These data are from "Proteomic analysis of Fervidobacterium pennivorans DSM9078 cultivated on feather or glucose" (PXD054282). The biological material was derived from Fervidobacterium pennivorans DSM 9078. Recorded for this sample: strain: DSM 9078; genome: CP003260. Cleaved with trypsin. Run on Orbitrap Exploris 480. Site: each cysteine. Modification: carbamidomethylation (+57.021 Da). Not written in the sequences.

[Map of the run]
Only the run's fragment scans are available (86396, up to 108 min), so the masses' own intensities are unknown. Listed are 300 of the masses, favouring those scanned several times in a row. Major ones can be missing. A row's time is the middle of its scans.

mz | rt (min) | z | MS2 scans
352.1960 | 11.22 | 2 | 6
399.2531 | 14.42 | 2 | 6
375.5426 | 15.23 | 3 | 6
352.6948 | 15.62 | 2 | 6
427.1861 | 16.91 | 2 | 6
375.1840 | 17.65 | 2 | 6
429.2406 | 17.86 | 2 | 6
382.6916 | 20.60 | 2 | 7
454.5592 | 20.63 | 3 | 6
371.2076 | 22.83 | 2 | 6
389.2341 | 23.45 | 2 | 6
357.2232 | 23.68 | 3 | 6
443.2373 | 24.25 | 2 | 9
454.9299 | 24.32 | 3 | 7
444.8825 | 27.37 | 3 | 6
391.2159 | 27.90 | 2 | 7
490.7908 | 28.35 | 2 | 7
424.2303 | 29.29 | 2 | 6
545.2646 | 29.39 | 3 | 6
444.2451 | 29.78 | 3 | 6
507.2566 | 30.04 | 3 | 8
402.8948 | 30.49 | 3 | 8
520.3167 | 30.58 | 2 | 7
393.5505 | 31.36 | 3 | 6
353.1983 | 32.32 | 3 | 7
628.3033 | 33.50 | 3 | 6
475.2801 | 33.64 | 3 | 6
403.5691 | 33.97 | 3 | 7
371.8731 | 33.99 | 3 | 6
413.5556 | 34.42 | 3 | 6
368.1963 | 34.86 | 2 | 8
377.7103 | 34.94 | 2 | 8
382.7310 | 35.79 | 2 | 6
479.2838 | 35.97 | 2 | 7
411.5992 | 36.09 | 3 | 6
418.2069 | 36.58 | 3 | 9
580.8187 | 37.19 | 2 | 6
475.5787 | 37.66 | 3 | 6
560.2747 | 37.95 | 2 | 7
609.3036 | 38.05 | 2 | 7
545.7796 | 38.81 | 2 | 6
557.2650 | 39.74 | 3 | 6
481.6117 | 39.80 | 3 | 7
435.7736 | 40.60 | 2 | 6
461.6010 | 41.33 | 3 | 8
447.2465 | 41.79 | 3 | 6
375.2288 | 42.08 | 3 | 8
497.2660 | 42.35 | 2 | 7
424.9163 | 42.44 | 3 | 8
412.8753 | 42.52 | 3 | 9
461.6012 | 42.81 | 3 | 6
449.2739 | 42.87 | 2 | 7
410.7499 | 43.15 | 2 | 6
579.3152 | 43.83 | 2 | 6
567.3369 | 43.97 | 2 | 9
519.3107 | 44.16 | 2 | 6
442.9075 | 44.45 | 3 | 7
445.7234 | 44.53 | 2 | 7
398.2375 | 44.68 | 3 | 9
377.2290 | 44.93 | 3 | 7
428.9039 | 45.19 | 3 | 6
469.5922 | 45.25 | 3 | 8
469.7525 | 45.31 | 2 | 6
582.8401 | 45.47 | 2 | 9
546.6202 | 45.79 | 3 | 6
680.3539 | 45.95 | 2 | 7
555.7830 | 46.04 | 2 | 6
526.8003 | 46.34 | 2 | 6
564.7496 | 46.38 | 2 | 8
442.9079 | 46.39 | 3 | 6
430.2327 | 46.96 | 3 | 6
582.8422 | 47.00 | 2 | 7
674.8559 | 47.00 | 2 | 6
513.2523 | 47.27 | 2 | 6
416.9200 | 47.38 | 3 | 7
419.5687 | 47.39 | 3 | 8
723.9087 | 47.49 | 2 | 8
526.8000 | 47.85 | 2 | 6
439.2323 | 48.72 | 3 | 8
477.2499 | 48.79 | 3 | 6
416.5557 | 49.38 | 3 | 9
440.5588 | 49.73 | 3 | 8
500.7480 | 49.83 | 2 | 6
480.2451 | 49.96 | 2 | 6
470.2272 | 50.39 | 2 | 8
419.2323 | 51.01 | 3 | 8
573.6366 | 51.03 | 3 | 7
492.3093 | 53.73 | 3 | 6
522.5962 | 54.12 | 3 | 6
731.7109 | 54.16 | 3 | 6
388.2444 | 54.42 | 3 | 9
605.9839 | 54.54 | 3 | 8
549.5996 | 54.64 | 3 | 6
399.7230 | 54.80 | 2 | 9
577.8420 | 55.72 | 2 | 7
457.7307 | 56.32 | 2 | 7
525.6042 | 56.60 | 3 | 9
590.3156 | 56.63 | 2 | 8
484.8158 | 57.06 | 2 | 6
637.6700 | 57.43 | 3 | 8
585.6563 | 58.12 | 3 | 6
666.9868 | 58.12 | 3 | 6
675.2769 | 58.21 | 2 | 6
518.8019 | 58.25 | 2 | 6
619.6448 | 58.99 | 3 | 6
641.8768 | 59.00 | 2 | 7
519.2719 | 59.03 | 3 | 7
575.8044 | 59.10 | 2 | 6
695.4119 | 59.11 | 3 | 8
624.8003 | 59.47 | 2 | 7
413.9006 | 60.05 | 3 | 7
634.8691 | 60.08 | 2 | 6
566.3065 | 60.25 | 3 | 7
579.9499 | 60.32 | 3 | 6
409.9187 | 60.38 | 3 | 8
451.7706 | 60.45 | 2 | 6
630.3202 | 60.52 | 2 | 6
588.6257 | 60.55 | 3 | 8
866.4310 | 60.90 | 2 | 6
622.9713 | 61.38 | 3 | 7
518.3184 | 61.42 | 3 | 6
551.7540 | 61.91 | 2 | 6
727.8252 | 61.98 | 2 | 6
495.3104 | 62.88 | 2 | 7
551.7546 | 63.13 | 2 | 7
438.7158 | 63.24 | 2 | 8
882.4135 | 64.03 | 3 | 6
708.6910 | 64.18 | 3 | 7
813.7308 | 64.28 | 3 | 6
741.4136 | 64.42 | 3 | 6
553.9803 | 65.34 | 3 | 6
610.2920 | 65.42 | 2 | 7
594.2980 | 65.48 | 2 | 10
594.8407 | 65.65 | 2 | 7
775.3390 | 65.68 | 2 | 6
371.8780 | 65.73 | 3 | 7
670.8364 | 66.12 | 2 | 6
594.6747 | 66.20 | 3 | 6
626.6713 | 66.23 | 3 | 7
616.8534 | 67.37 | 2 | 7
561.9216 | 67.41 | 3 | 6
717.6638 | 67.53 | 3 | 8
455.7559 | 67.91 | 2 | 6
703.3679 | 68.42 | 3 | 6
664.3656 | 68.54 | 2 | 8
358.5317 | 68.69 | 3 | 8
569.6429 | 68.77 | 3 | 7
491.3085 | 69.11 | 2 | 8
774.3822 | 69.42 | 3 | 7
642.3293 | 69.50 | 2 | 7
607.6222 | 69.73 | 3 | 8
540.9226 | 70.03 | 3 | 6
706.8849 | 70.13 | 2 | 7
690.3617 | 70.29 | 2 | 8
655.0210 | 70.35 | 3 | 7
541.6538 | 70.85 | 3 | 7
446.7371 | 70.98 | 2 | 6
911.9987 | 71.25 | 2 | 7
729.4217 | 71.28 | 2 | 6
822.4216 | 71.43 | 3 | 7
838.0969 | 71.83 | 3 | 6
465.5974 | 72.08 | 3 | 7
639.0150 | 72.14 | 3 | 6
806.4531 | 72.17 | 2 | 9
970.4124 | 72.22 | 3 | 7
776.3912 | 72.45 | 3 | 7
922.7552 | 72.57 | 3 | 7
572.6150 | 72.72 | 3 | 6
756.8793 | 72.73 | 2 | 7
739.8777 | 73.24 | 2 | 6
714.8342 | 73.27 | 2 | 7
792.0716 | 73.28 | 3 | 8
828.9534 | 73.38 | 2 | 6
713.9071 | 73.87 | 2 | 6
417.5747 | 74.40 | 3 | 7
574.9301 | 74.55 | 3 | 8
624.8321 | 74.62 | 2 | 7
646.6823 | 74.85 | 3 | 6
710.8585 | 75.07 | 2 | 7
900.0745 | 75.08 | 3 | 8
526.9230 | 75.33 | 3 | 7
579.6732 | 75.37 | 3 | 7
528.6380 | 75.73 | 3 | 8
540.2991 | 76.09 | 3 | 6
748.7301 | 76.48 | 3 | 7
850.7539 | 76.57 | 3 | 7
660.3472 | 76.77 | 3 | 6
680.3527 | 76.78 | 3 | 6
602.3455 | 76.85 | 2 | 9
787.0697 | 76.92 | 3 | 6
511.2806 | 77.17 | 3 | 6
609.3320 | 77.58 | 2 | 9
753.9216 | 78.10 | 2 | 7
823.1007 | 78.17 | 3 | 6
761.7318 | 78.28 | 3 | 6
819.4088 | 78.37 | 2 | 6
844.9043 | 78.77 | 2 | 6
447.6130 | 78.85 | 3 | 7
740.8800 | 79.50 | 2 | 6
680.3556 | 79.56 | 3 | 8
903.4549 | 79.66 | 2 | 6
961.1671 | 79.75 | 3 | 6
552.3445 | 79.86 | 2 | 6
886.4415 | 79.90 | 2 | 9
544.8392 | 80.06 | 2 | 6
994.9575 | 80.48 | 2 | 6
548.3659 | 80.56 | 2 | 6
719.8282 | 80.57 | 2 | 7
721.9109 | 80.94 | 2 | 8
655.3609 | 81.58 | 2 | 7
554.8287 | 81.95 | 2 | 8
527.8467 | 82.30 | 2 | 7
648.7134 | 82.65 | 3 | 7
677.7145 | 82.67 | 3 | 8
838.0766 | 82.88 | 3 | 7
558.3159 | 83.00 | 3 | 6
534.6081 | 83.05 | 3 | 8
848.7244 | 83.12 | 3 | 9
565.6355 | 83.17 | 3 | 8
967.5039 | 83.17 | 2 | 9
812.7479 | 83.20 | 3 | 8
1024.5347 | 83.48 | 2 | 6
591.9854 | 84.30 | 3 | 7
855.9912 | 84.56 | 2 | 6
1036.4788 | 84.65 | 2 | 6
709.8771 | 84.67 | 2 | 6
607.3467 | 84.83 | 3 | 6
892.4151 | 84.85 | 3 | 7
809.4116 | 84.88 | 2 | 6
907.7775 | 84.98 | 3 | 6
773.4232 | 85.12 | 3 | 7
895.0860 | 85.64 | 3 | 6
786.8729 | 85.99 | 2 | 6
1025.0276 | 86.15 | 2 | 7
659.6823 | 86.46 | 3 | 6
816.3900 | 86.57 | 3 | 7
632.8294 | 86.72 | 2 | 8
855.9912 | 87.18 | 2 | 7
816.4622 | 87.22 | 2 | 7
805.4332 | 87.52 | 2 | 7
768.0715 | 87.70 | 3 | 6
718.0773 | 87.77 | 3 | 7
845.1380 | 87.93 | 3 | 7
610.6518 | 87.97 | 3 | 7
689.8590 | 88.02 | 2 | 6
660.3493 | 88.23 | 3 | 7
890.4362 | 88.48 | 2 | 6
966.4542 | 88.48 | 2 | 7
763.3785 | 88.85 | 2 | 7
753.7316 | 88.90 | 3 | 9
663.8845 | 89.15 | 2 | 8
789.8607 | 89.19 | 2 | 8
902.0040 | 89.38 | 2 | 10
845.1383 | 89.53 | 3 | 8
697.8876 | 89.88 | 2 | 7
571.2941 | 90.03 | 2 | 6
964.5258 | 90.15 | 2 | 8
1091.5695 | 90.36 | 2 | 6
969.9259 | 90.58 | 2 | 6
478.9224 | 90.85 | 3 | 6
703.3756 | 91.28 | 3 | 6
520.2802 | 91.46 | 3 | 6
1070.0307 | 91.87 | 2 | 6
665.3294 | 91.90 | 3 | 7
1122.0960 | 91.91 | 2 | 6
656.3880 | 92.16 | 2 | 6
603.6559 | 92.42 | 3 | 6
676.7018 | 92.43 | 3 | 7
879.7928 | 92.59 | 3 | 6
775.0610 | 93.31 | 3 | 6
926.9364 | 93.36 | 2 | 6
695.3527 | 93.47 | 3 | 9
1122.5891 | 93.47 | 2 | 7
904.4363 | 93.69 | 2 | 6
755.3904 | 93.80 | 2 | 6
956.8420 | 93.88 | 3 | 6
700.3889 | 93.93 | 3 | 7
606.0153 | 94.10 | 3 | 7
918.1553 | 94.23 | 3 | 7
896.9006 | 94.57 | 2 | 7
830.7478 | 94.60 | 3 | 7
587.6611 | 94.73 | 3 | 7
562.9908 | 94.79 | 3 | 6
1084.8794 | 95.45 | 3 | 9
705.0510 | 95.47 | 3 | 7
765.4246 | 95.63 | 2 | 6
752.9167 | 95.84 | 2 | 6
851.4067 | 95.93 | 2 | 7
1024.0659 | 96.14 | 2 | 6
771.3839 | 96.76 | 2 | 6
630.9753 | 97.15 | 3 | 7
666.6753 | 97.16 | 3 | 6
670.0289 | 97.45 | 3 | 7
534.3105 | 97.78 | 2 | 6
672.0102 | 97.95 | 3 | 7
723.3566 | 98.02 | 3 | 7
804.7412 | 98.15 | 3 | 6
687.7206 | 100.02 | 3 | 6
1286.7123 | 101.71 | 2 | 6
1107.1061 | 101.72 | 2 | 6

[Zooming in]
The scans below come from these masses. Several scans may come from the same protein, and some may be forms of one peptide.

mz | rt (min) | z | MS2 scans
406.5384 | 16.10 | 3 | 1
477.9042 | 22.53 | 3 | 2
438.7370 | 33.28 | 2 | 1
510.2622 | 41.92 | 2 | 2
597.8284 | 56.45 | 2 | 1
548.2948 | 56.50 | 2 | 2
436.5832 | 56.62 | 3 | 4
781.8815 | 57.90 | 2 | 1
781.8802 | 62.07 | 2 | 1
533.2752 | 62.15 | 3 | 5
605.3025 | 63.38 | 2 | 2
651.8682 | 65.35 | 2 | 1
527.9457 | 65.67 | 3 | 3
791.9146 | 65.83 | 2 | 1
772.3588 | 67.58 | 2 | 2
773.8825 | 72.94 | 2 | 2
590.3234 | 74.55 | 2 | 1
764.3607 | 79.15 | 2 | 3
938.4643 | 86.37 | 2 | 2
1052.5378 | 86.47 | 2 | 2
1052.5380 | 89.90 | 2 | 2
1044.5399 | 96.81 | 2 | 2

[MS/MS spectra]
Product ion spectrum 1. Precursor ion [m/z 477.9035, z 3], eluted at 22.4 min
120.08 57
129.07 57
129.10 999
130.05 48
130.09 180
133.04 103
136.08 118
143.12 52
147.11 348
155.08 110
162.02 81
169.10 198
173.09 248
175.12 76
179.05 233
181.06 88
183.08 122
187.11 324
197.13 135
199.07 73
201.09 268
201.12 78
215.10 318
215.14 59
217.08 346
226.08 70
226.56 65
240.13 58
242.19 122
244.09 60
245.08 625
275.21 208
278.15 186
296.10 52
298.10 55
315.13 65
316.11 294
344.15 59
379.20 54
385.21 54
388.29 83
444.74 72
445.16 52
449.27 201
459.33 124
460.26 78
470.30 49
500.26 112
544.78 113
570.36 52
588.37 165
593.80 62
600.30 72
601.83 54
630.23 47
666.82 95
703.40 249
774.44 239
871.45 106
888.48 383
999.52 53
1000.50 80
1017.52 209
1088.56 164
ID: VDEAENADEALKK
Match probability: 99%
Source protein: Response regulator with CheY-like receiver, AAA-type ATPase, and DNA-binding domains (Ferpe_1792, H9UEA2)
Peak identities:
147.11	y1
275.21	y2
388.29	y3
459.33	y4
588.37	y5
703.40	y6
774.44	y7
888.48	y8
444.74	y8^2+
1017.52	y9
1088.56	y10
544.78	y10^2+
666.82	y12^2+
215.10	b2
344.15	b3
129.10	y1-H2O
130.09	y1-NH3
570.36	y5-H2O
871.45	y8-NH3
999.52	y9-H2O
1000.50	y9-NH3
500.26	y9-H2O^2+
600.30	y11-H2O^2+
187.11	a2
298.10	internal-DEA-H2O
315.13	internal-AEN
316.11	internal-DEA

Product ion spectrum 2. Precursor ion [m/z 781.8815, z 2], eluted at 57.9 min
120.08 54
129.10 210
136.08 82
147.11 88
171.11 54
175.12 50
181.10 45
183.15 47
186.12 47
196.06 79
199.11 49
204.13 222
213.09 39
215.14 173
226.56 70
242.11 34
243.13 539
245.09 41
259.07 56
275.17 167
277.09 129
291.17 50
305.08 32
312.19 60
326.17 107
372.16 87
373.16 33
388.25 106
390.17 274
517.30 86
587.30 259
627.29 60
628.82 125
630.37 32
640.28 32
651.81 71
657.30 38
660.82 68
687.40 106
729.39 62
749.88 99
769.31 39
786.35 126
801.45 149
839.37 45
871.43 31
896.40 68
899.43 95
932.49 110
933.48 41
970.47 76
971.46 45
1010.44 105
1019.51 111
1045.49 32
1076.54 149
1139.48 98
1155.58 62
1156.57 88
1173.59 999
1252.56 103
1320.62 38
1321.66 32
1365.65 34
ID: IEM[+15.9949]PGSMNGLELAGK
Match probability: 99%
Source protein: Response regulator with CheY-like receiver, AAA-type ATPase, and DNA-binding domains (Ferpe_1792, H9UEA2)
Peak identities:
147.11	y1
204.13	y2
275.17	y3
388.25	y4
517.30	y5
687.40	y7
801.45	y8
932.49	y9
1019.51	y10
1076.54	y11
1173.59	y12
587.30	y12^2+
1320.62	y13
660.82	y13^2+
243.13	b2
390.17	b3
129.10	y1-H2O
186.12	y2-H2O
1155.58	y12-H2O
1156.57	y12-NH3
628.82	y13-CH4SO^2+
651.81	y13-H2O^2+
326.17	b3-CH4SO
372.16	b3-H2O
215.14	a2
749.88	prec-CH4SO^2+
171.11	internal-GL
242.11	internal-PGS
259.07	internal-EM[+15.9949]-H2O
277.09	internal-EM[+15.9949]
373.16	internal-PGSM

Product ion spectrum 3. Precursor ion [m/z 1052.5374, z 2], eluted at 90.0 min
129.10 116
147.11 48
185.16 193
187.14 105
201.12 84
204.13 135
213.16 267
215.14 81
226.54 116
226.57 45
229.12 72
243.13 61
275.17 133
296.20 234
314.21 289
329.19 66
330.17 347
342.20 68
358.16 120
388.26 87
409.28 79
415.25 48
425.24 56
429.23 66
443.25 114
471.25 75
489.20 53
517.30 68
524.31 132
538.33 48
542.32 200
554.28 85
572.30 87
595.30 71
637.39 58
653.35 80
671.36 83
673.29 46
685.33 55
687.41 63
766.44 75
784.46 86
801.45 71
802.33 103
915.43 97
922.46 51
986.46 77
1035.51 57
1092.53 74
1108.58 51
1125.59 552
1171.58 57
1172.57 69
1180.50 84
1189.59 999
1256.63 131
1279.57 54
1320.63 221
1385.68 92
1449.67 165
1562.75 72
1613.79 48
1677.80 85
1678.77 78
Against scan 2, this peptide measures about 541.31 Da heavier. Recurring here: that scan's y1, y2, y3, y4, y5, y7, y8 and y13.
ID: LVTIDIEMPGSM[+15.9949]NGLELAGK
Match probability: 99%
Source protein: Response regulator with CheY-like receiver, AAA-type ATPase, and DNA-binding domains (Ferpe_1792, H9UEA2)
Peak identities:
147.11	y1
204.13	y2
275.17	y3
388.26	y4
517.30	y5
687.41	y7
801.45	y8
1035.51	y10
1092.53	y11
1189.59	y12
595.30	y12^2+
1320.63	y13
1449.67	y14
1562.75	y15
213.16	b2
314.21	b3
542.32	b5
129.10	y1-H2O
1125.59	y12-CH4SO
1171.58	y12-H2O
1172.57	y12-NH3
1256.63	y13-CH4SO
1385.68	y14-CH4SO
1613.79	y16-CH4SO
296.20	b3-H2O
409.28	b4-H2O
524.31	b5-H2O
637.39	b6-H2O
766.44	b7-H2O
185.16	a2
187.14	internal-TI-CO
201.12	internal-VT
215.14	internal-TI
229.12	internal-ID
243.13	internal-IE
330.17	internal-TID
342.20	internal-IDI
358.16	internal-DIE
429.23	internal-VTID
443.25	internal-TIDI
471.25	internal-IDIE
489.20	internal-DIEM

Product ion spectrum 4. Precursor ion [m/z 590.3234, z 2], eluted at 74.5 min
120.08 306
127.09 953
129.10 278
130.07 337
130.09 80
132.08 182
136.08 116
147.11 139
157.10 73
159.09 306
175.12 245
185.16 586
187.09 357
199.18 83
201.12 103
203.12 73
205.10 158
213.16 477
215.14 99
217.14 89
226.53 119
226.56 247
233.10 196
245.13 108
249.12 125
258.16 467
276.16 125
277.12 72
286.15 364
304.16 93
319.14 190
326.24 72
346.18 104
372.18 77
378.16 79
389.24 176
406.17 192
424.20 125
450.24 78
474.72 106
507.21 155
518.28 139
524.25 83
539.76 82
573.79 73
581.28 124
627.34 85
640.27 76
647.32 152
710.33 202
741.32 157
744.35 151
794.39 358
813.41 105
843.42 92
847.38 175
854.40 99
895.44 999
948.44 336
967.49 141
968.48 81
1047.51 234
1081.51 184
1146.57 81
ID: LVLLTAYSHY
Match probability: 90%
Source protein: Response regulator with CheY-like receiver, AAA-type ATPase, and DNA-binding domains (Ferpe_1792, H9UEA2)
Peak identities:
319.14	y2
406.17	y3
640.27	y5
741.32	y6
854.40	y7
967.49	y8
213.16	b2
326.24	b3
185.16	a2
136.08	immonium Y

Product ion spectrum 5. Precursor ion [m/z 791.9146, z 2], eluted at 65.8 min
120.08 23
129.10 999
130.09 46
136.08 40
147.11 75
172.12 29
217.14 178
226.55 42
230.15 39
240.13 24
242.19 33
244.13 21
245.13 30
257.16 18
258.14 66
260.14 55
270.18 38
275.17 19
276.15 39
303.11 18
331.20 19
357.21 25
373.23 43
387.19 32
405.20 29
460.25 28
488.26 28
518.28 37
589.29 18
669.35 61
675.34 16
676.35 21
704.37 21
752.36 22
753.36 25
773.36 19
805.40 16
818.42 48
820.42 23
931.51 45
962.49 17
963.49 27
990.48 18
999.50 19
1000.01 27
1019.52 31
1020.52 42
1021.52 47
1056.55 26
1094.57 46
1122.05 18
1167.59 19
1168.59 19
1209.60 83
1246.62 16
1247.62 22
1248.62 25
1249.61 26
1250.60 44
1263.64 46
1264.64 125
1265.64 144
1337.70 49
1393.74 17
ID: MIKDYLNSVIEEK as its M+1 isotope
Match probability: 99%
Source protein: Uncharacterized protein (Ferpe_0645, H9UB81)
Peak identities:
147.11	y1
276.15	y2
405.20	y3
518.28	y4
818.42	y7
931.51	y8
1094.57	y9
1209.60	y10
1337.70	y11
669.35	y11^2+
245.13	b2
373.23	b3
488.26	b4
129.10	y1-H2O
130.09	y1-NH3
258.14	y2-H2O
387.19	y3-H2O
217.14	a2
357.21	internal-IKD
136.08	immonium Y

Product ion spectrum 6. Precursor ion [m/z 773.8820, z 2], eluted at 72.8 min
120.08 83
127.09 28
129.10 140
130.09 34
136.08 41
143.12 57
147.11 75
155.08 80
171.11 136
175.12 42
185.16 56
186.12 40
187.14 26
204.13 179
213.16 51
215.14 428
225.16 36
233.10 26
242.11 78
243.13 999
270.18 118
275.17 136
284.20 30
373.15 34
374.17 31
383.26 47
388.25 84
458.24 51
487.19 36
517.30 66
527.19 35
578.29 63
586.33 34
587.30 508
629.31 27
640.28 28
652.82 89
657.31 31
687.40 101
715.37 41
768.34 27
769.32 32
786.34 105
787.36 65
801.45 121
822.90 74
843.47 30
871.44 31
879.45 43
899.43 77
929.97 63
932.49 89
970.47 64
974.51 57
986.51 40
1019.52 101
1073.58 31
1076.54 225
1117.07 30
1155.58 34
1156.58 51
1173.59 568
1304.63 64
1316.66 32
Compared with scan 2, the neutral mass is about 16.00 Da lighter. The peaks in common include that scan's y5, y7, y8, y9, y10, y11, y12 and y12^2+. Moved by the same mass, divided by the ion's charge: scan 2's b3 to 374.17, y13 to 1304.63, y13^2+ to 652.82.
ID: IEMPGSMNGLELAGK
Match probability: 99%
Source protein: Response regulator with CheY-like receiver, AAA-type ATPase, and DNA-binding domains (Ferpe_1792, H9UEA2)
Peak identities:
147.11	y1
204.13	y2
275.17	y3
388.25	y4
517.30	y5
687.40	y7
801.45	y8
932.49	y9
1019.52	y10
1076.54	y11
1173.59	y12
587.30	y12^2+
1304.63	y13
652.82	y13^2+
243.13	b2
374.17	b3
129.10	y1-H2O
130.09	y1-NH3
186.12	y2-H2O
458.24	y9-NH3^2+
1155.58	y12-H2O
1156.58	y12-NH3
578.29	y12-H2O^2+
215.14	a2
127.09	internal-PG-CO
143.12	internal-GL-CO
155.08	internal-PG
171.11	internal-GL
242.11	internal-PGS
373.15	internal-MPGS
487.19	internal-PGSMN

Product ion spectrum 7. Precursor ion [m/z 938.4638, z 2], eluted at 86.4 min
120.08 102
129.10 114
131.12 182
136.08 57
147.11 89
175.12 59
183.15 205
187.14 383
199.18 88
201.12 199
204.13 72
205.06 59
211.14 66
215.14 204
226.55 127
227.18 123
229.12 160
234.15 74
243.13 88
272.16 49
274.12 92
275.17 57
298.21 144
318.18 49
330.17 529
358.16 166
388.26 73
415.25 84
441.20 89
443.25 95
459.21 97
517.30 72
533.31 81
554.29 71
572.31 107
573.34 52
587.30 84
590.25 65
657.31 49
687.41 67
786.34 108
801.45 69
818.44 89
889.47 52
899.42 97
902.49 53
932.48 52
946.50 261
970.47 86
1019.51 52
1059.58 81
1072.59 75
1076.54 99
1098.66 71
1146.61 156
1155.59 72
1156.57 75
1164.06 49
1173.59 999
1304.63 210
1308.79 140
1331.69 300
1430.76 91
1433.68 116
Compared with scan 6, this peptide measures about 329.16 Da heavier. Recurring here: scan 6's y7, y8, y9, y10, y11, y12, y12^2+ and y13.
ID: TIDIEMPGSMNGLELAGK
Match probability: 99%
Source protein: Response regulator with CheY-like receiver, AAA-type ATPase, and DNA-binding domains (Ferpe_1792, H9UEA2)
Peak identities:
147.11	y1
204.13	y2
275.17	y3
388.26	y4
517.30	y5
687.41	y7
801.45	y8
932.48	y9
1019.51	y10
1076.54	y11
1173.59	y12
587.30	y12^2+
1304.63	y13
1433.68	y14
215.14	b2
330.17	b3
443.25	b4
129.10	y1-H2O
1155.59	y12-H2O
1156.57	y12-NH3
187.14	a2
415.25	a4
201.12	internal-ID-CO
229.12	internal-ID
243.13	internal-IE
358.16	internal-DIE

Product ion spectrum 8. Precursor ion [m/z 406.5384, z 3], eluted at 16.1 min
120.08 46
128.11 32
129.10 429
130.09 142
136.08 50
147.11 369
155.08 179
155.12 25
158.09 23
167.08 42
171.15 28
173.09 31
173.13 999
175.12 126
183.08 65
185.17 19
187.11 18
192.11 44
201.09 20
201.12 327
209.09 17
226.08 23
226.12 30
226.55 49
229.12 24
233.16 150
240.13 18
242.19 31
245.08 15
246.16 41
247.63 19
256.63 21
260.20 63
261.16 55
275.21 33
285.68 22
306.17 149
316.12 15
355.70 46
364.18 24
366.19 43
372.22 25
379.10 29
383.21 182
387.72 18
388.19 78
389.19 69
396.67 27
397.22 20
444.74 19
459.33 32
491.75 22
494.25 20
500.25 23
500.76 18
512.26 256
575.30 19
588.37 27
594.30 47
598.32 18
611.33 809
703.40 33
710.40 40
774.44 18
Against scan 1, this peptide measures about 214.10 Da lighter. Recurring here: that scan's y1, y2, y4, y5, y6, y7 and y8^2+.
ID: EAENADEALKK
Match probability: 90%
Source protein: Response regulator with CheY-like receiver, AAA-type ATPase, and DNA-binding domains (Ferpe_1792, H9UEA2)
Peak identities:
147.11	y1
275.21	y2
459.33	y4
588.37	y5
703.40	y6
774.44	y7
387.72	y7^2+
444.74	y8^2+
201.09	b2
129.10	y1-H2O
130.09	y1-NH3
285.68	y5-H2O^2+
183.08	b2-H2O
173.09	a2

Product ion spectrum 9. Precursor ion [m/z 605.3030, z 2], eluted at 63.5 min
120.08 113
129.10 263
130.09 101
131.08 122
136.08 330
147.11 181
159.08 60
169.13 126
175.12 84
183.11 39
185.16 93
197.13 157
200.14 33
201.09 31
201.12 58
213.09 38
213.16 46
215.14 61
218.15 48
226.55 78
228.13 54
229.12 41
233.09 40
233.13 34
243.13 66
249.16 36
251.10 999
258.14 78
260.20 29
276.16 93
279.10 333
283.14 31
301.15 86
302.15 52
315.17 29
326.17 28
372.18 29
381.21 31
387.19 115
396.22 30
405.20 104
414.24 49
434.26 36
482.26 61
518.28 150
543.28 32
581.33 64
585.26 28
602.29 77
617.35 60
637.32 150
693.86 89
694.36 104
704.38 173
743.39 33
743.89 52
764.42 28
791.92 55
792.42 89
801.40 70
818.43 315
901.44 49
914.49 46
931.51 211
ID: DYLNSVIEEK
Match probability: 99%
Source protein: Uncharacterized protein (Ferpe_0645, H9UB81)
Peak identities:
147.11	y1
276.16	y2
405.20	y3
518.28	y4
617.35	y5
704.38	y6
818.43	y7
931.51	y8
279.10	b2
129.10	y1-H2O
130.09	y1-NH3
258.14	y2-H2O
387.19	y3-H2O
801.40	y7-NH3
914.49	y8-NH3
251.10	a2
185.16	internal-VI-CO
200.14	internal-LN-CO
213.16	internal-VI
215.14	internal-IE-CO
228.13	internal-LN
243.13	internal-IE
283.14	internal-NSV-H2O
301.15	internal-NSV
315.17	internal-LNS
372.18	internal-IEE
414.24	internal-LNSV
136.08	immonium Y

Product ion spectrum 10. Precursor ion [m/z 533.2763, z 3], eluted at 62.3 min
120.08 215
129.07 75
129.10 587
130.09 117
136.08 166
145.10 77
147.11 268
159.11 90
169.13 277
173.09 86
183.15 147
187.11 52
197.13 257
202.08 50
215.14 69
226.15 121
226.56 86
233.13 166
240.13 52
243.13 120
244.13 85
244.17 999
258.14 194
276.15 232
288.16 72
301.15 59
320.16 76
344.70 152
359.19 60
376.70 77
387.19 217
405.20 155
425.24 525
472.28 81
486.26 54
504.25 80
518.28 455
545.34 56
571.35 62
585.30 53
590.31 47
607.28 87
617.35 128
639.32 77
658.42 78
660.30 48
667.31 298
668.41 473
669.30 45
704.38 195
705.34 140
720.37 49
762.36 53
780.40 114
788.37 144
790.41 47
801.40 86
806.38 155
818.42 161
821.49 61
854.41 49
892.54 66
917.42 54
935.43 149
Compared with scan 9, the neutral mass is about 388.22 Da heavier. Recurring here: scan 9's y1, y2, y3, y4, y5, y6 and y7. Moved by the same mass: that scan's b2 to 667.31 (b5 here).
ID: M[+15.9949]IKDYLNSVIEEK
Match probability: 99%
Source protein: Uncharacterized protein (Ferpe_0645, H9UB81)
Peak identities:
147.11	y1
276.15	y2
405.20	y3
518.28	y4
617.35	y5
704.38	y6
818.42	y7
504.25	b4
667.31	b5
780.40	b6
129.10	y1-H2O
130.09	y1-NH3
258.14	y2-H2O
387.19	y3-H2O
801.40	y7-NH3
197.13	b2-CH4SO
233.13	a2
639.32	a5
301.15	internal-NSV
136.08	immonium Y

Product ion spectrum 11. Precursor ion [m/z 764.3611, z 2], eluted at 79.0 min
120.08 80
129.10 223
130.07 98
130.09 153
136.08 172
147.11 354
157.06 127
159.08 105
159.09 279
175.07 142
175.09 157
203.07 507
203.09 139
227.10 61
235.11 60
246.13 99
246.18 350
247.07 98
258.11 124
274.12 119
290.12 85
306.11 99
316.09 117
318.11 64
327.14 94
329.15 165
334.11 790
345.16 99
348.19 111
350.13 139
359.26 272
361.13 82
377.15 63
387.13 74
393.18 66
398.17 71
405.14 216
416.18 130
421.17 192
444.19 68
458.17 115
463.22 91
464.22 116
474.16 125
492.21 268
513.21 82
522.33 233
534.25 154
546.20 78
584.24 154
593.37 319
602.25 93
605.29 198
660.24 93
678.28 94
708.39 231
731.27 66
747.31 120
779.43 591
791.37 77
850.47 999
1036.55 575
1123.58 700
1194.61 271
ID: SDMASWAADAYIVK
Match probability: 99%
Source protein: Response regulator with CheY-like receiver, AAA-type ATPase, and DNA-binding domains (Ferpe_1792, H9UEA2)
Peak identities:
147.11	y1
246.18	y2
359.26	y3
522.33	y4
593.37	y5
708.39	y6
779.43	y7
850.47	y8
1036.55	y9
1123.58	y10
1194.61	y11
203.07	b2
334.11	b3
405.14	b4
129.10	y1-H2O
130.09	y1-NH3
316.09	b3-H2O
387.13	b4-H2O
474.16	b5-H2O
660.24	b6-H2O
175.07	a2
306.11	a3
377.15	a4
159.08	internal-AS
175.09	internal-MA-CO
203.09	internal-MA
235.11	internal-AY
247.07	internal-DM
258.11	internal-AAD
274.12	internal-SW
290.12	internal-MAS
318.11	internal-DMA
327.14	internal-ASW-H2O
329.15	internal-AADA
345.16	internal-ASW
348.19	internal-AYI
350.13	internal-DAY
421.17	internal-ADAY
444.19	internal-WAAD
463.22	internal-DAYI
136.08	immonium Y
159.09	immonium W

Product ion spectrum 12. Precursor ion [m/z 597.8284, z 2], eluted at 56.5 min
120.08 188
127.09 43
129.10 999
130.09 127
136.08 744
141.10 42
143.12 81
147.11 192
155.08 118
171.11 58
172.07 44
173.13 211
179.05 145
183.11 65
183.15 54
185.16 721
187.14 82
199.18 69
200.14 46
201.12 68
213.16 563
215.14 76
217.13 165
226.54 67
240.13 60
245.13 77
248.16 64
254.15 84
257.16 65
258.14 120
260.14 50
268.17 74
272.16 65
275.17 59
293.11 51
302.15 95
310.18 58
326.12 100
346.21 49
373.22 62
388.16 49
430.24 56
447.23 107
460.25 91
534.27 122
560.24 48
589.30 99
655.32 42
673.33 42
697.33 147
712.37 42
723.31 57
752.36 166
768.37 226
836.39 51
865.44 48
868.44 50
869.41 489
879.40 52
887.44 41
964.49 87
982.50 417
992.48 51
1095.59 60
ID: VLLTAYSHYK
Match probability: 99%
Source protein: Response regulator with CheY-like receiver, AAA-type ATPase, and DNA-binding domains (Ferpe_1792, H9UEA2)
Peak identities:
147.11	y1
310.18	y2
447.23	y3
534.27	y4
697.33	y5
768.37	y6
869.41	y7
982.50	y8
1095.59	y9
213.16	b2
129.10	y1-H2O
130.09	y1-NH3
964.49	y8-H2O
185.16	a2
187.14	internal-LT-CO
215.14	internal-LT
388.16	internal-YSH
136.08	immonium Y

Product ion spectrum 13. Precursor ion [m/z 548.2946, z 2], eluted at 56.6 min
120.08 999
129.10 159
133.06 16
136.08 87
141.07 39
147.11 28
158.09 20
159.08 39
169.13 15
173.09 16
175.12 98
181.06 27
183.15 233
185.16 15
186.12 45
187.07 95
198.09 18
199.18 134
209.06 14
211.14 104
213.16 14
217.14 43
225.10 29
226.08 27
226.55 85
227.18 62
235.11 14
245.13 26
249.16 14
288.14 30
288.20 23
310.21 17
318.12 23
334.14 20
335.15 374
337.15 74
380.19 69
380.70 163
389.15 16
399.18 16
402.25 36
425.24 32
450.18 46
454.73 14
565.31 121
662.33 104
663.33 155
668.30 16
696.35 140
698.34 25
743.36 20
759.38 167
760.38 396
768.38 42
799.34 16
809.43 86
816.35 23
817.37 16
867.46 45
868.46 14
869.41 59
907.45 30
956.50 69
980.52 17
ID: not identified

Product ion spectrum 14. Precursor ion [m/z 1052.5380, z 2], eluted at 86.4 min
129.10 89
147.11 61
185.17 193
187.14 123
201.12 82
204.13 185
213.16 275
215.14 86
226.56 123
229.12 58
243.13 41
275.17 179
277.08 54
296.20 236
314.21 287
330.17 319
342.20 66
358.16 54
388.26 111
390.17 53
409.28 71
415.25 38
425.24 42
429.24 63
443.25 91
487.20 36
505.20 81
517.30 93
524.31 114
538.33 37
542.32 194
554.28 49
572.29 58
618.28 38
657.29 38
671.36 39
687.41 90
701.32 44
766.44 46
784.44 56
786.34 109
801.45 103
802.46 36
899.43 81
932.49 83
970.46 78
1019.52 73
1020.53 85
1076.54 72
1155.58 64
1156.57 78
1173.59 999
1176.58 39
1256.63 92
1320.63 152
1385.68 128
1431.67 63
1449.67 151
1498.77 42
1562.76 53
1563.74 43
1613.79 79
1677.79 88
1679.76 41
The same precursor as scan 3, but 4 min earlier. A modification may sit on another residue here, which would move the fragments between the two sites. Shared peaks include scan 3's y3, y4, y5, y7, y8, y13, y14 and y15.
ID: LVTIDIEM[+15.9949]PGSMNGLELAGK
Match probability: 99%
Source protein: Response regulator with CheY-like receiver, AAA-type ATPase, and DNA-binding domains (Ferpe_1792, H9UEA2)
Peak identities:
147.11	y1
204.13	y2
275.17	y3
388.26	y4
517.30	y5
687.41	y7
801.45	y8
932.49	y9
1019.52	y10
1076.54	y11
1173.59	y12
1320.63	y13
1449.67	y14
1562.76	y15
1677.79	y16
213.16	b2
314.21	b3
542.32	b5
784.44	b7
129.10	y1-H2O
1155.58	y12-H2O
1156.57	y12-NH3
1256.63	y13-CH4SO
1385.68	y14-CH4SO
1431.67	y14-H2O
1613.79	y16-CH4SO
296.20	b3-H2O
409.28	b4-H2O
524.31	b5-H2O
766.44	b7-H2O
185.17	a2
187.14	internal-TI-CO
201.12	internal-VT
215.14	internal-TI
229.12	internal-ID
243.13	internal-IE
277.08	internal-EM[+15.9949]
330.17	internal-TID
342.20	internal-IDI
358.16	internal-DIE
390.17	internal-IEM[+15.9949]
429.24	internal-VTID
443.25	internal-TIDI
487.20	internal-PGSMN
505.20	internal-DIEM[+15.9949]
1020.53	y10 isotope

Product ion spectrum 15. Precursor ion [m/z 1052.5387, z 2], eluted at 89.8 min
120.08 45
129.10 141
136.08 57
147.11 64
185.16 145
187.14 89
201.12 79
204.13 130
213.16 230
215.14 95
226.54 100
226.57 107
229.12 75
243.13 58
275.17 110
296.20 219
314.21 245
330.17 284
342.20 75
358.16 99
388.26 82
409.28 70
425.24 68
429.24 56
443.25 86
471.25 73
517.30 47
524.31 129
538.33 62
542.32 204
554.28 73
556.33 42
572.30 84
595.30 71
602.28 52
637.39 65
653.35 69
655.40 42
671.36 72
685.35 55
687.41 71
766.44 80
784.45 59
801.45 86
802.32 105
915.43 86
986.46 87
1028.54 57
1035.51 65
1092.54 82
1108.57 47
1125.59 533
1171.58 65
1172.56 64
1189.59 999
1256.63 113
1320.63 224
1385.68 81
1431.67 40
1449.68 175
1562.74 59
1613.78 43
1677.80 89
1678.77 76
The same precursor as scan 14, but 3 min later. A modification may sit on another residue here, which would move the fragments between the two sites. Recurring here: scan 14's y3, y4, y5, y7, y8, y13, y14 and y16.
ID: LVTIDIEMPGSM[+15.9949]NGLELAGK
Match probability: 99%
Source protein: Response regulator with CheY-like receiver, AAA-type ATPase, and DNA-binding domains (Ferpe_1792, H9UEA2)
Peak identities:
147.11	y1
204.13	y2
275.17	y3
388.26	y4
517.30	y5
687.41	y7
801.45	y8
1035.51	y10
1092.54	y11
1189.59	y12
595.30	y12^2+
1320.63	y13
1449.68	y14
1677.80	y16
213.16	b2
314.21	b3
542.32	b5
655.40	b6
784.45	b7
129.10	y1-H2O
1028.54	y11-CH4SO
1125.59	y12-CH4SO
1171.58	y12-H2O
1172.56	y12-NH3
1256.63	y13-CH4SO
1385.68	y14-CH4SO
1431.67	y14-H2O
1613.78	y16-CH4SO
296.20	b3-H2O
409.28	b4-H2O
524.31	b5-H2O
637.39	b6-H2O
766.44	b7-H2O
185.16	a2
187.14	internal-TI-CO
201.12	internal-VT
215.14	internal-TI
229.12	internal-ID
243.13	internal-IE
330.17	internal-TID
342.20	internal-IDI
358.16	internal-DIE
443.25	internal-TIDI
471.25	internal-IDIE

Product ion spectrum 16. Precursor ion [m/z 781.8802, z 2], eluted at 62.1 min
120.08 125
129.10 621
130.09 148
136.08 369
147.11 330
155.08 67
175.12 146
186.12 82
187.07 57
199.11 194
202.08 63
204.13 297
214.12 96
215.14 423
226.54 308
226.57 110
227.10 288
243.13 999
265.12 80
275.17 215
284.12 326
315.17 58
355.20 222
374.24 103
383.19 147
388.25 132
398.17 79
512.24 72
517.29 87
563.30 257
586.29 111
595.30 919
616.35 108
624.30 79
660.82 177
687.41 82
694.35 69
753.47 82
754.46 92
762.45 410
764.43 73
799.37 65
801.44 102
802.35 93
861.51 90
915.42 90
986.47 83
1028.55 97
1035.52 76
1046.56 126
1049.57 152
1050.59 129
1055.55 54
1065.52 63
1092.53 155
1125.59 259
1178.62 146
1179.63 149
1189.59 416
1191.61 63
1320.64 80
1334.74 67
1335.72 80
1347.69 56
The same precursor as scan 2, but 4 min later. A modification may sit on another residue here, which would move the fragments between the two sites. The peaks in common include scan 2's y2, y3, y4, y5, y7, y8, y13 and y13^2+.
ID: IEMPGSM[+15.9949]NGLELAGK
Match probability: 99%
Source protein: Response regulator with CheY-like receiver, AAA-type ATPase, and DNA-binding domains (Ferpe_1792, H9UEA2)
Peak identities:
147.11	y1
204.13	y2
275.17	y3
388.25	y4
517.29	y5
687.41	y7
801.44	y8
1035.52	y10
1092.53	y11
1189.59	y12
595.30	y12^2+
1320.64	y13
660.82	y13^2+
243.13	b2
129.10	y1-H2O
130.09	y1-NH3
186.12	y2-H2O
1125.59	y12-CH4SO
563.30	y12-CH4SO^2+
586.29	y12-H2O^2+
215.14	a2
155.08	internal-PG

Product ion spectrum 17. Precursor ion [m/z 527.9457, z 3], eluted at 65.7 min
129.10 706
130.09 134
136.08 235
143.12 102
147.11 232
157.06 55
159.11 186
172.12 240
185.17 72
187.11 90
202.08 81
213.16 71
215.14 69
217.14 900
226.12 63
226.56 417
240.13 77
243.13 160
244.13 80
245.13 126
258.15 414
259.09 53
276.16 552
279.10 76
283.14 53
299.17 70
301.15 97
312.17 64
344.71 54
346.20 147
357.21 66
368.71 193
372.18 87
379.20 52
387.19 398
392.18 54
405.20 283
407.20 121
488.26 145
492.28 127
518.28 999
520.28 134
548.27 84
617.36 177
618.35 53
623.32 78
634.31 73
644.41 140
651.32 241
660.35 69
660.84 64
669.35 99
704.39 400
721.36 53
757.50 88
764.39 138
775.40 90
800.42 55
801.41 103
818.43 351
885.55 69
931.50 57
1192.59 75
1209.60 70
Compared with scan 10, this peptide measures about 15.99 Da lighter. Shared peaks include that scan's y1, y2, y3, y4, y6 and y7. Shifted by that mass: that scan's b4 to 488.26, b5 to 651.32.
ID: MIKDYLNSVIEEK
Match probability: 99%
Source protein: Uncharacterized protein (Ferpe_0645, H9UB81)
Peak identities:
147.11	y1
276.16	y2
405.20	y3
518.28	y4
704.39	y6
818.43	y7
931.50	y8
1209.60	y10
669.35	y11^2+
245.13	b2
488.26	b4
651.32	b5
129.10	y1-H2O
130.09	y1-NH3
258.15	y2-H2O
387.19	y3-H2O
800.42	y7-H2O
801.41	y7-NH3
660.35	y11-H2O^2+
660.84	y11-NH3^2+
217.14	a2
623.32	a5
159.11	internal-SV-CO
185.17	internal-VI-CO
187.11	internal-SV
202.08	internal-NS
213.16	internal-VI
215.14	internal-IE-CO
243.13	internal-IE
244.13	internal-KD
259.09	internal-EE
279.10	internal-DY
283.14	internal-NSV-H2O
301.15	internal-NSV
357.21	internal-IKD
372.18	internal-IEE
392.18	internal-DYL
407.20	internal-KDY
520.28	internal-IKDY
136.08	immonium Y

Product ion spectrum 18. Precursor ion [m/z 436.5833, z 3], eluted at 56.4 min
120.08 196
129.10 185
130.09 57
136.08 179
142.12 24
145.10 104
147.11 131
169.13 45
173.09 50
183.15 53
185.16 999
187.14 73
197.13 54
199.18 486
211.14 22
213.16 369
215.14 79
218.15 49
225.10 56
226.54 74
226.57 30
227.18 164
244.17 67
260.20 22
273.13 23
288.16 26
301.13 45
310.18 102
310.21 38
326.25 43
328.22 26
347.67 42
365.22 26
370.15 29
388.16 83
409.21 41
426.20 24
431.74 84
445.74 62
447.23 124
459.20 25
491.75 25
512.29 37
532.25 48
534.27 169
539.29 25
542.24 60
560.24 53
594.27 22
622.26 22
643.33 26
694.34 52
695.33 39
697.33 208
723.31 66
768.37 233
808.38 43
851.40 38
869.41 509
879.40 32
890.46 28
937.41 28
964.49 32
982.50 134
Against scan 12, the neutral mass is about 113.09 Da heavier. Recurring here: that scan's y1, y2, y3, y4, y5, y6, y7 and y8. Moved by the same mass: that scan's b2 to 326.25 (b3 here).
ID: LVLLTAYSHYK
Match probability: 99%
Source protein: Response regulator with CheY-like receiver, AAA-type ATPase, and DNA-binding domains (Ferpe_1792, H9UEA2)
Peak identities:
147.11	y1
310.18	y2
447.23	y3
534.27	y4
697.33	y5
768.37	y6
869.41	y7
982.50	y8
491.75	y8^2+
213.16	b2
326.25	b3
129.10	y1-H2O
130.09	y1-NH3
851.40	y7-H2O
426.20	y7-H2O^2+
964.49	y8-H2O
539.29	y9-H2O^2+
185.16	a2
145.10	internal-TA-CO
173.09	internal-TA
187.14	internal-LT-CO
197.13	internal-LT-H2O
199.18	internal-LL-CO
215.14	internal-LT
225.10	internal-SH
227.18	internal-LL
273.13	internal-HY-CO
301.13	internal-HY
310.21	internal-LLT-H2O
328.22	internal-LLT
370.15	internal-YSH-H2O
388.16	internal-YSH
459.20	internal-AYSH
136.08	immonium Y

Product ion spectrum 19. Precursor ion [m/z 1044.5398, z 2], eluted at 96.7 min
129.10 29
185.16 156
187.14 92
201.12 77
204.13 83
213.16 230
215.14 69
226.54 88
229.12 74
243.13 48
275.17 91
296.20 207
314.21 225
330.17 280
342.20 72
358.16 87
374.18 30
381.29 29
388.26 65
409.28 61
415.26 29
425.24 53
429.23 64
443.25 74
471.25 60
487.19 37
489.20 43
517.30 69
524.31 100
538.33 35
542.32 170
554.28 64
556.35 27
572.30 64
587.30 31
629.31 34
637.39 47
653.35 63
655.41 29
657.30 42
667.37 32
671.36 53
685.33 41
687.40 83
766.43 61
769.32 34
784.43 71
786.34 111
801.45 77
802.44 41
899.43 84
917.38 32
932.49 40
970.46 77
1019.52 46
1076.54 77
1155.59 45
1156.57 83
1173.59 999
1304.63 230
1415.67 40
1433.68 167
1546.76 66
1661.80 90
Compared with scan 3, the neutral mass is about 16.00 Da lighter. Shared peaks include scan 3's b3, b5, y2, y3, y4, y5, y7 and y8. Moved by the same mass, divided by the ion's charge: scan 3's y10 to 1019.52, y11 to 1076.54, y12 to 1173.59, y12^2+ to 587.30, y13 to 1304.63.
ID: LVTIDIEMPGSMNGLELAGK
Match probability: 99%
Source protein: Response regulator with CheY-like receiver, AAA-type ATPase, and DNA-binding domains (Ferpe_1792, H9UEA2)
Peak identities:
204.13	y2
275.17	y3
388.26	y4
517.30	y5
687.40	y7
801.45	y8
932.49	y9
1019.52	y10
1076.54	y11
1173.59	y12
587.30	y12^2+
1304.63	y13
1433.68	y14
1546.76	y15
1661.80	y16
213.16	b2
314.21	b3
542.32	b5
655.41	b6
129.10	y1-H2O
1155.59	y12-H2O
1415.67	y14-H2O
296.20	b3-H2O
409.28	b4-H2O
524.31	b5-H2O
637.39	b6-H2O
766.43	b7-H2O
185.16	a2
187.14	internal-TI-CO
201.12	internal-VT
215.14	internal-TI
229.12	internal-ID
243.13	internal-IE
330.17	internal-TID
342.20	internal-IDI
358.16	internal-DIE
374.18	internal-IEM
429.23	internal-VTID
443.25	internal-TIDI
471.25	internal-IDIE
487.19	internal-PGSMN
489.20	internal-DIEM

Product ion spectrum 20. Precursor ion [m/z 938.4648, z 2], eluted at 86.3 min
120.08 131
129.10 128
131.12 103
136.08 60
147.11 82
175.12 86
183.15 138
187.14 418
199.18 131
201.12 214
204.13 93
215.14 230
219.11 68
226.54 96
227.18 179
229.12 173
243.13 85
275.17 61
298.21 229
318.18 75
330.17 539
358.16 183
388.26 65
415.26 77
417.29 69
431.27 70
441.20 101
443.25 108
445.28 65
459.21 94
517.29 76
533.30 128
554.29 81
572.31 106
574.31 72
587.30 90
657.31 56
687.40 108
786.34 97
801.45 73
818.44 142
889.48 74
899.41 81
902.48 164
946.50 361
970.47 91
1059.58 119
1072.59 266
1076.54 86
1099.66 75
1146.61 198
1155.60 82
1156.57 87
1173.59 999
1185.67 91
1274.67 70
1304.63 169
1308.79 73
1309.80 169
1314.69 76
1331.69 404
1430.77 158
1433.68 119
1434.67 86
The same precursor as scan 7 and at about the same time. Shared peaks include that scan's y5, y7, y8, y11, y12, y12^2+, y13 and y14.
ID: TIDIEMPGSMNGLELAGK
Match probability: 99%
Source protein: Response regulator with CheY-like receiver, AAA-type ATPase, and DNA-binding domains (Ferpe_1792, H9UEA2)
Peak identities:
147.11	y1
204.13	y2
275.17	y3
388.26	y4
517.29	y5
687.40	y7
801.45	y8
1076.54	y11
1173.59	y12
587.30	y12^2+
1304.63	y13
1433.68	y14
215.14	b2
330.17	b3
443.25	b4
129.10	y1-H2O
1156.57	y12-NH3
554.29	b5-H2O
187.14	a2
415.26	a4
358.16	internal-DIE

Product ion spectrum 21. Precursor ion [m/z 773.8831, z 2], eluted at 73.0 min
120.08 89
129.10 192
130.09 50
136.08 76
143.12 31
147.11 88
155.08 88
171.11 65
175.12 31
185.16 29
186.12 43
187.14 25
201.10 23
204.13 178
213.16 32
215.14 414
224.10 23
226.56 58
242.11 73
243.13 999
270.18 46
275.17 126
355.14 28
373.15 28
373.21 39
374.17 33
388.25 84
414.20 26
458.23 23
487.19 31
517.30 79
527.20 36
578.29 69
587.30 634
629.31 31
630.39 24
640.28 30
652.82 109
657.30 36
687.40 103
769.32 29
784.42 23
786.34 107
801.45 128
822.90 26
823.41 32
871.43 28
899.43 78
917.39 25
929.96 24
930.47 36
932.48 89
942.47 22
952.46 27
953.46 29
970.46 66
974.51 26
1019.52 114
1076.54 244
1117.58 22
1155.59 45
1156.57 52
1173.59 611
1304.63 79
Same precursor as scan 6 and at about the same time. Recurring here: that scan's y8, y9, y10, y11, y12, y12^2+, y13 and y13^2+.
ID: IEMPGSMNGLELAGK
Match probability: 99%
Source protein: Response regulator with CheY-like receiver, AAA-type ATPase, and DNA-binding domains (Ferpe_1792, H9UEA2)
Peak identities:
147.11	y1
204.13	y2
275.17	y3
388.25	y4
517.30	y5
687.40	y7
801.45	y8
932.48	y9
1019.52	y10
1076.54	y11
1173.59	y12
587.30	y12^2+
1304.63	y13
652.82	y13^2+
243.13	b2
917.39	b9
129.10	y1-H2O
130.09	y1-NH3
186.12	y2-H2O
784.42	y8-NH3
458.23	y9-NH3^2+
1155.59	y12-H2O
1156.57	y12-NH3
578.29	y12-H2O^2+
215.14	a2
143.12	internal-GL-CO
155.08	internal-PG
171.11	internal-GL
224.10	internal-PGS-H2O
242.11	internal-PGS
373.15	internal-MPGS
414.20	internal-NGLE
487.19	internal-PGSMN

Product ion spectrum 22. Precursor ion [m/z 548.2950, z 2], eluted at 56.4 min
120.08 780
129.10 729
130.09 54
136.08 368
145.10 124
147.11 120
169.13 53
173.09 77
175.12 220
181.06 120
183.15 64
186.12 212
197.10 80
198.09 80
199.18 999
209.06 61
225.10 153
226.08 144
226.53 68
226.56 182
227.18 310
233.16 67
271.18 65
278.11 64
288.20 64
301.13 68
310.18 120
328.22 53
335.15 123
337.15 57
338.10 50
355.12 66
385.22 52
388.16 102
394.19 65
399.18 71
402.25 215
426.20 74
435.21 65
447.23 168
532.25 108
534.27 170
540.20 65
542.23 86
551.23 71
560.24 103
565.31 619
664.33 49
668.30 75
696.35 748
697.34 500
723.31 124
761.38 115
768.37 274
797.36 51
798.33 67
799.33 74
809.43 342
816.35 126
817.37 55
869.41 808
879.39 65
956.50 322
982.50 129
Relative to scan 12, this peptide measures about 99.07 Da lighter. Recurring here: scan 12's y1, y2, y3, y4, y6, y7 and y8.
ID: LLTAYSHYK
Match probability: 99%
Source protein: Response regulator with CheY-like receiver, AAA-type ATPase, and DNA-binding domains (Ferpe_1792, H9UEA2)
Peak identities:
147.11	y1
310.18	y2
447.23	y3
534.27	y4
768.37	y6
869.41	y7
435.21	y7^2+
982.50	y8
227.18	b2
328.22	b3
129.10	y1-H2O
130.09	y1-NH3
426.20	y7-H2O^2+
199.18	a2
388.16	internal-YSH
136.08	immonium Y

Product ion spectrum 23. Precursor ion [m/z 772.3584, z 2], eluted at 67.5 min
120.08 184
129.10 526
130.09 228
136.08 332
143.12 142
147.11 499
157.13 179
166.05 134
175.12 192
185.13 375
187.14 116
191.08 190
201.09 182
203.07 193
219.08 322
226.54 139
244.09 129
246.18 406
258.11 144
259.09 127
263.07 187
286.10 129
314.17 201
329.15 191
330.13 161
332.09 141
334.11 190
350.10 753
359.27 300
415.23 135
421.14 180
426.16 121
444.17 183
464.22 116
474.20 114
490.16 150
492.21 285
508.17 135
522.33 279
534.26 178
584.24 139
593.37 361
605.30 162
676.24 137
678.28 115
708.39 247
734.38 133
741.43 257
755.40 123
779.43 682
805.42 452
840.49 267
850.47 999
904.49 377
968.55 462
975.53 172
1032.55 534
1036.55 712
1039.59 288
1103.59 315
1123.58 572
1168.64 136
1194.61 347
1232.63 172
Against scan 11, the neutral mass is about 15.99 Da heavier. The peaks in common include scan 11's y4, y5, y6, y7, y8, y9, y10 and y11. Moved by the same mass: scan 11's b3 to 350.10, b4 to 421.14.
ID: SDM[+15.9949]ASWAADAYIVK
Match probability: 99%
Source protein: Response regulator with CheY-like receiver, AAA-type ATPase, and DNA-binding domains (Ferpe_1792, H9UEA2)
Peak identities:
147.11	y1
246.18	y2
359.27	y3
522.33	y4
593.37	y5
708.39	y6
779.43	y7
850.47	y8
1036.55	y9
1123.58	y10
1194.61	y11
203.07	b2
350.10	b3
421.14	b4
508.17	b5
129.10	y1-H2O
130.09	y1-NH3
286.10	b3-CH4SO
332.09	b3-H2O
444.17	b5-CH4SO
490.16	b5-H2O
676.24	b6-H2O
191.08	internal-M[+15.9949]A-CO
219.08	internal-M[+15.9949]A
258.11	internal-AAD
263.07	internal-DM[+15.9949]
329.15	internal-AADA
334.11	internal-DM[+15.9949]A
136.08	immonium Y

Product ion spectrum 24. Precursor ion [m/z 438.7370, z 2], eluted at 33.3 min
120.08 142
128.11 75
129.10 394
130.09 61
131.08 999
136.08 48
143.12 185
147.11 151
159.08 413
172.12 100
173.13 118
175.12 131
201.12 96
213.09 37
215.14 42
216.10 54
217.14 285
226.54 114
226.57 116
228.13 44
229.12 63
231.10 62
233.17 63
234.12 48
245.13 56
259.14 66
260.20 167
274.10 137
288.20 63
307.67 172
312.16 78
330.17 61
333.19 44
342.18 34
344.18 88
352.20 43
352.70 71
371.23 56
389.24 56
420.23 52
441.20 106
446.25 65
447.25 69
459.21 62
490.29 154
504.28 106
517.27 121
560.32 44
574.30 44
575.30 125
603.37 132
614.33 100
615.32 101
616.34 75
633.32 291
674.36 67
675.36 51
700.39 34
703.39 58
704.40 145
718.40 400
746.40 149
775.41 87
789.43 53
ID: SADLTELK
Match probability: 99%
Source protein: Response regulator with CheY-like receiver, AAA-type ATPase, and DNA-binding domains (Ferpe_1792, H9UEA2)
Peak identities:
147.11	y1
260.20	y2
389.24	y3
490.29	y4
603.37	y5
718.40	y6
789.43	y7
159.08	b2
274.10	b3
129.10	y1-H2O
130.09	y1-NH3
371.23	y3-H2O
700.39	y6-H2O
131.08	a2
312.16	internal-DLT-H2O
330.17	internal-DLT
344.18	internal-LTE
459.21	internal-DLTE

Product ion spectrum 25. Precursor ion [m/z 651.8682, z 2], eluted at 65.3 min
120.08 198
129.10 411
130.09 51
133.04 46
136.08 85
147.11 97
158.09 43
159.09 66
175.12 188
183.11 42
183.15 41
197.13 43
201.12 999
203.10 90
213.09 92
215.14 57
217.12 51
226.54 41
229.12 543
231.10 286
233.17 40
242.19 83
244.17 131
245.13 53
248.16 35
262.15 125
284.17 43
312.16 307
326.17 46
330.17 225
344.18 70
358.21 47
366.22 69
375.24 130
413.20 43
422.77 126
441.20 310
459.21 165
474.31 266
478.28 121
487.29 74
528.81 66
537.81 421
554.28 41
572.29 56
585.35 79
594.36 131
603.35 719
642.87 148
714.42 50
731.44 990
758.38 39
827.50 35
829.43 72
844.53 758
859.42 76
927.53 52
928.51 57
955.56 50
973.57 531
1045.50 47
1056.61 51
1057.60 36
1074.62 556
ID: DLTELKEVISR
Match probability: 99%
Source protein: Response regulator with CheY-like receiver, AAA-type ATPase, and DNA-binding domains (Ferpe_1792, H9UEA2)
Peak identities:
175.12	y1
262.15	y2
375.24	y3
474.31	y4
603.35	y5
731.44	y6
366.22	y6^2+
844.53	y7
422.77	y7^2+
973.57	y8
487.29	y8^2+
1074.62	y9
537.81	y9^2+
594.36	y10^2+
229.12	b2
330.17	b3
459.21	b4
572.29	b5
829.43	b7
928.51	b8
158.09	y1-NH3
245.13	y2-NH3
358.21	y3-NH3
714.42	y6-NH3
827.50	y7-NH3
955.56	y8-H2O
478.28	y8-H2O^2+
1056.61	y9-H2O
1057.60	y9-NH3
528.81	y9-H2O^2+
312.16	b3-H2O
441.20	b4-H2O
554.28	b5-H2O
201.12	a2
642.87	prec-H2O^2+
197.13	internal-LT-H2O
203.10	internal-TE-CO
213.09	internal-TE-H2O
215.14	internal-LT
231.10	internal-TE
242.19	internal-LK
326.17	internal-LTE-H2O
344.18	internal-LTE

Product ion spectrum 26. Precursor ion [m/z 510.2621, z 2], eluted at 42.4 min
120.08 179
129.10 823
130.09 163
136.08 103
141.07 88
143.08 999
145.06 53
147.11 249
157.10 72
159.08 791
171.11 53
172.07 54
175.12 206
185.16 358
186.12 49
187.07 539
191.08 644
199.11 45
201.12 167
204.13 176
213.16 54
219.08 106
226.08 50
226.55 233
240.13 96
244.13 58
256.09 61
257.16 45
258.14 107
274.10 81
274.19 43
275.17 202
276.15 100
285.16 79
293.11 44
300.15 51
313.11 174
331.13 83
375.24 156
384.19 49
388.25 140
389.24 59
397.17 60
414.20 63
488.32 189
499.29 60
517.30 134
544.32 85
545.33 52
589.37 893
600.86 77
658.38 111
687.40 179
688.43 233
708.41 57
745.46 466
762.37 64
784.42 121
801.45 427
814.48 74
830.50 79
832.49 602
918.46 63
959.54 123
Relative to scan 6, this peptide measures about 527.24 Da lighter. Recurring here: scan 6's y1, y2, y3, y4, y5, y7 and y8.
ID: SMNGLELAGK
Match probability: 99%
Source protein: Response regulator with CheY-like receiver, AAA-type ATPase, and DNA-binding domains (Ferpe_1792, H9UEA2)
Peak identities:
147.11	y1
204.13	y2
275.17	y3
388.25	y4
517.30	y5
687.40	y7
801.45	y8
219.08	b2
129.10	y1-H2O
130.09	y1-NH3
186.12	y2-H2O
257.16	y3-H2O
258.14	y3-NH3
499.29	y5-H2O
784.42	y8-NH3
191.08	a2
285.16	internal-NGL
300.15	internal-GLE
414.20	internal-NGLE

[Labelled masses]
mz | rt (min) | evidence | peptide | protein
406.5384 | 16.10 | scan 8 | EAENADEALKK | Response regulator with CheY-like receiver, AAA-type ATPase, and DNA-binding domains (H9UEA2)
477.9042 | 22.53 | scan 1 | VDEAENADEALKK | Response regulator with CheY-like receiver, AAA-type ATPase, and DNA-binding domains (H9UEA2)
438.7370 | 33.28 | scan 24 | SADLTELK | Response regulator with CheY-like receiver, AAA-type ATPase, and DNA-binding domains (H9UEA2)
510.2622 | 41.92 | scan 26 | SMNGLELAGK | Response regulator with CheY-like receiver, AAA-type ATPase, and DNA-binding domains (H9UEA2)
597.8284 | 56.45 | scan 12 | VLLTAYSHYK | Response regulator with CheY-like receiver, AAA-type ATPase, and DNA-binding domains (H9UEA2)
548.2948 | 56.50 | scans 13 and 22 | LLTAYSHYK | Response regulator with CheY-like receiver, AAA-type ATPase, and DNA-binding domains (H9UEA2)
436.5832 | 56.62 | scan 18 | LVLLTAYSHYK | Response regulator with CheY-like receiver, AAA-type ATPase, and DNA-binding domains (H9UEA2)
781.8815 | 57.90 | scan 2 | IEM[+15.9949]PGSMNGLELAGK | Response regulator with CheY-like receiver, AAA-type ATPase, and DNA-binding domains (H9UEA2)
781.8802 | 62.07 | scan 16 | IEMPGSM[+15.9949]NGLELAGK | Response regulator with CheY-like receiver, AAA-type ATPase, and DNA-binding domains (H9UEA2)
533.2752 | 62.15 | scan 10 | M[+15.9949]IKDYLNSVIEEK | Uncharacterized protein (H9UB81)
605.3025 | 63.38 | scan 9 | DYLNSVIEEK | Uncharacterized protein (H9UB81)
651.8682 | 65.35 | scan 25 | DLTELKEVISR | Response regulator with CheY-like receiver, AAA-type ATPase, and DNA-binding domains (H9UEA2)
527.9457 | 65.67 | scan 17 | MIKDYLNSVIEEK | Uncharacterized protein (H9UB81)
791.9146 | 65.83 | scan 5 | MIKDYLNSVIEEK as its M+1 isotope | Uncharacterized protein (H9UB81)
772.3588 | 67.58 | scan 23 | SDM[+15.9949]ASWAADAYIVK | Response regulator with CheY-like receiver, AAA-type ATPase, and DNA-binding domains (H9UEA2)
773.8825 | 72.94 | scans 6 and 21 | IEMPGSMNGLELAGK | Response regulator with CheY-like receiver, AAA-type ATPase, and DNA-binding domains (H9UEA2)
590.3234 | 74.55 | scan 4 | LVLLTAYSHY | Response regulator with CheY-like receiver, AAA-type ATPase, and DNA-binding domains (H9UEA2)
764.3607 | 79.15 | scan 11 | SDMASWAADAYIVK | Response regulator with CheY-like receiver, AAA-type ATPase, and DNA-binding domains (H9UEA2)
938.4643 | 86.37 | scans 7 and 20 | TIDIEMPGSMNGLELAGK | Response regulator with CheY-like receiver, AAA-type ATPase, and DNA-binding domains (H9UEA2)
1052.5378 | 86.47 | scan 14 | LVTIDIEM[+15.9949]PGSMNGLELAGK | Response regulator with CheY-like receiver, AAA-type ATPase, and DNA-binding domains (H9UEA2)
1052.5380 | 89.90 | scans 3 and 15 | LVTIDIEMPGSM[+15.9949]NGLELAGK | Response regulator with CheY-like receiver, AAA-type ATPase, and DNA-binding domains (H9UEA2)
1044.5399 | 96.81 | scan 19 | LVTIDIEMPGSMNGLELAGK | Response regulator with CheY-like receiver, AAA-type ATPase, and DNA-binding domains (H9UEA2)

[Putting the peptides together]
- Scans 1, 2, 3, 4, 6, 7, 8, 11, 12, 14, 15, 16, 18, 19, 20, 21, 22, 23, 24, 25 and 26: 13 peptides of Response regulator with CheY-like receiver, AAA-type ATPase, and DNA-binding domains (Ferpe_1792, H9UEA2). These scans cover residues 29-41, 49-68 and 78-115 of its 119 residues.
- Scans 5, 9, 10 and 17: 2 peptides of Uncharacterized protein (Ferpe_0645, H9UB81). These scans cover residues 1-13 of its 160 residues.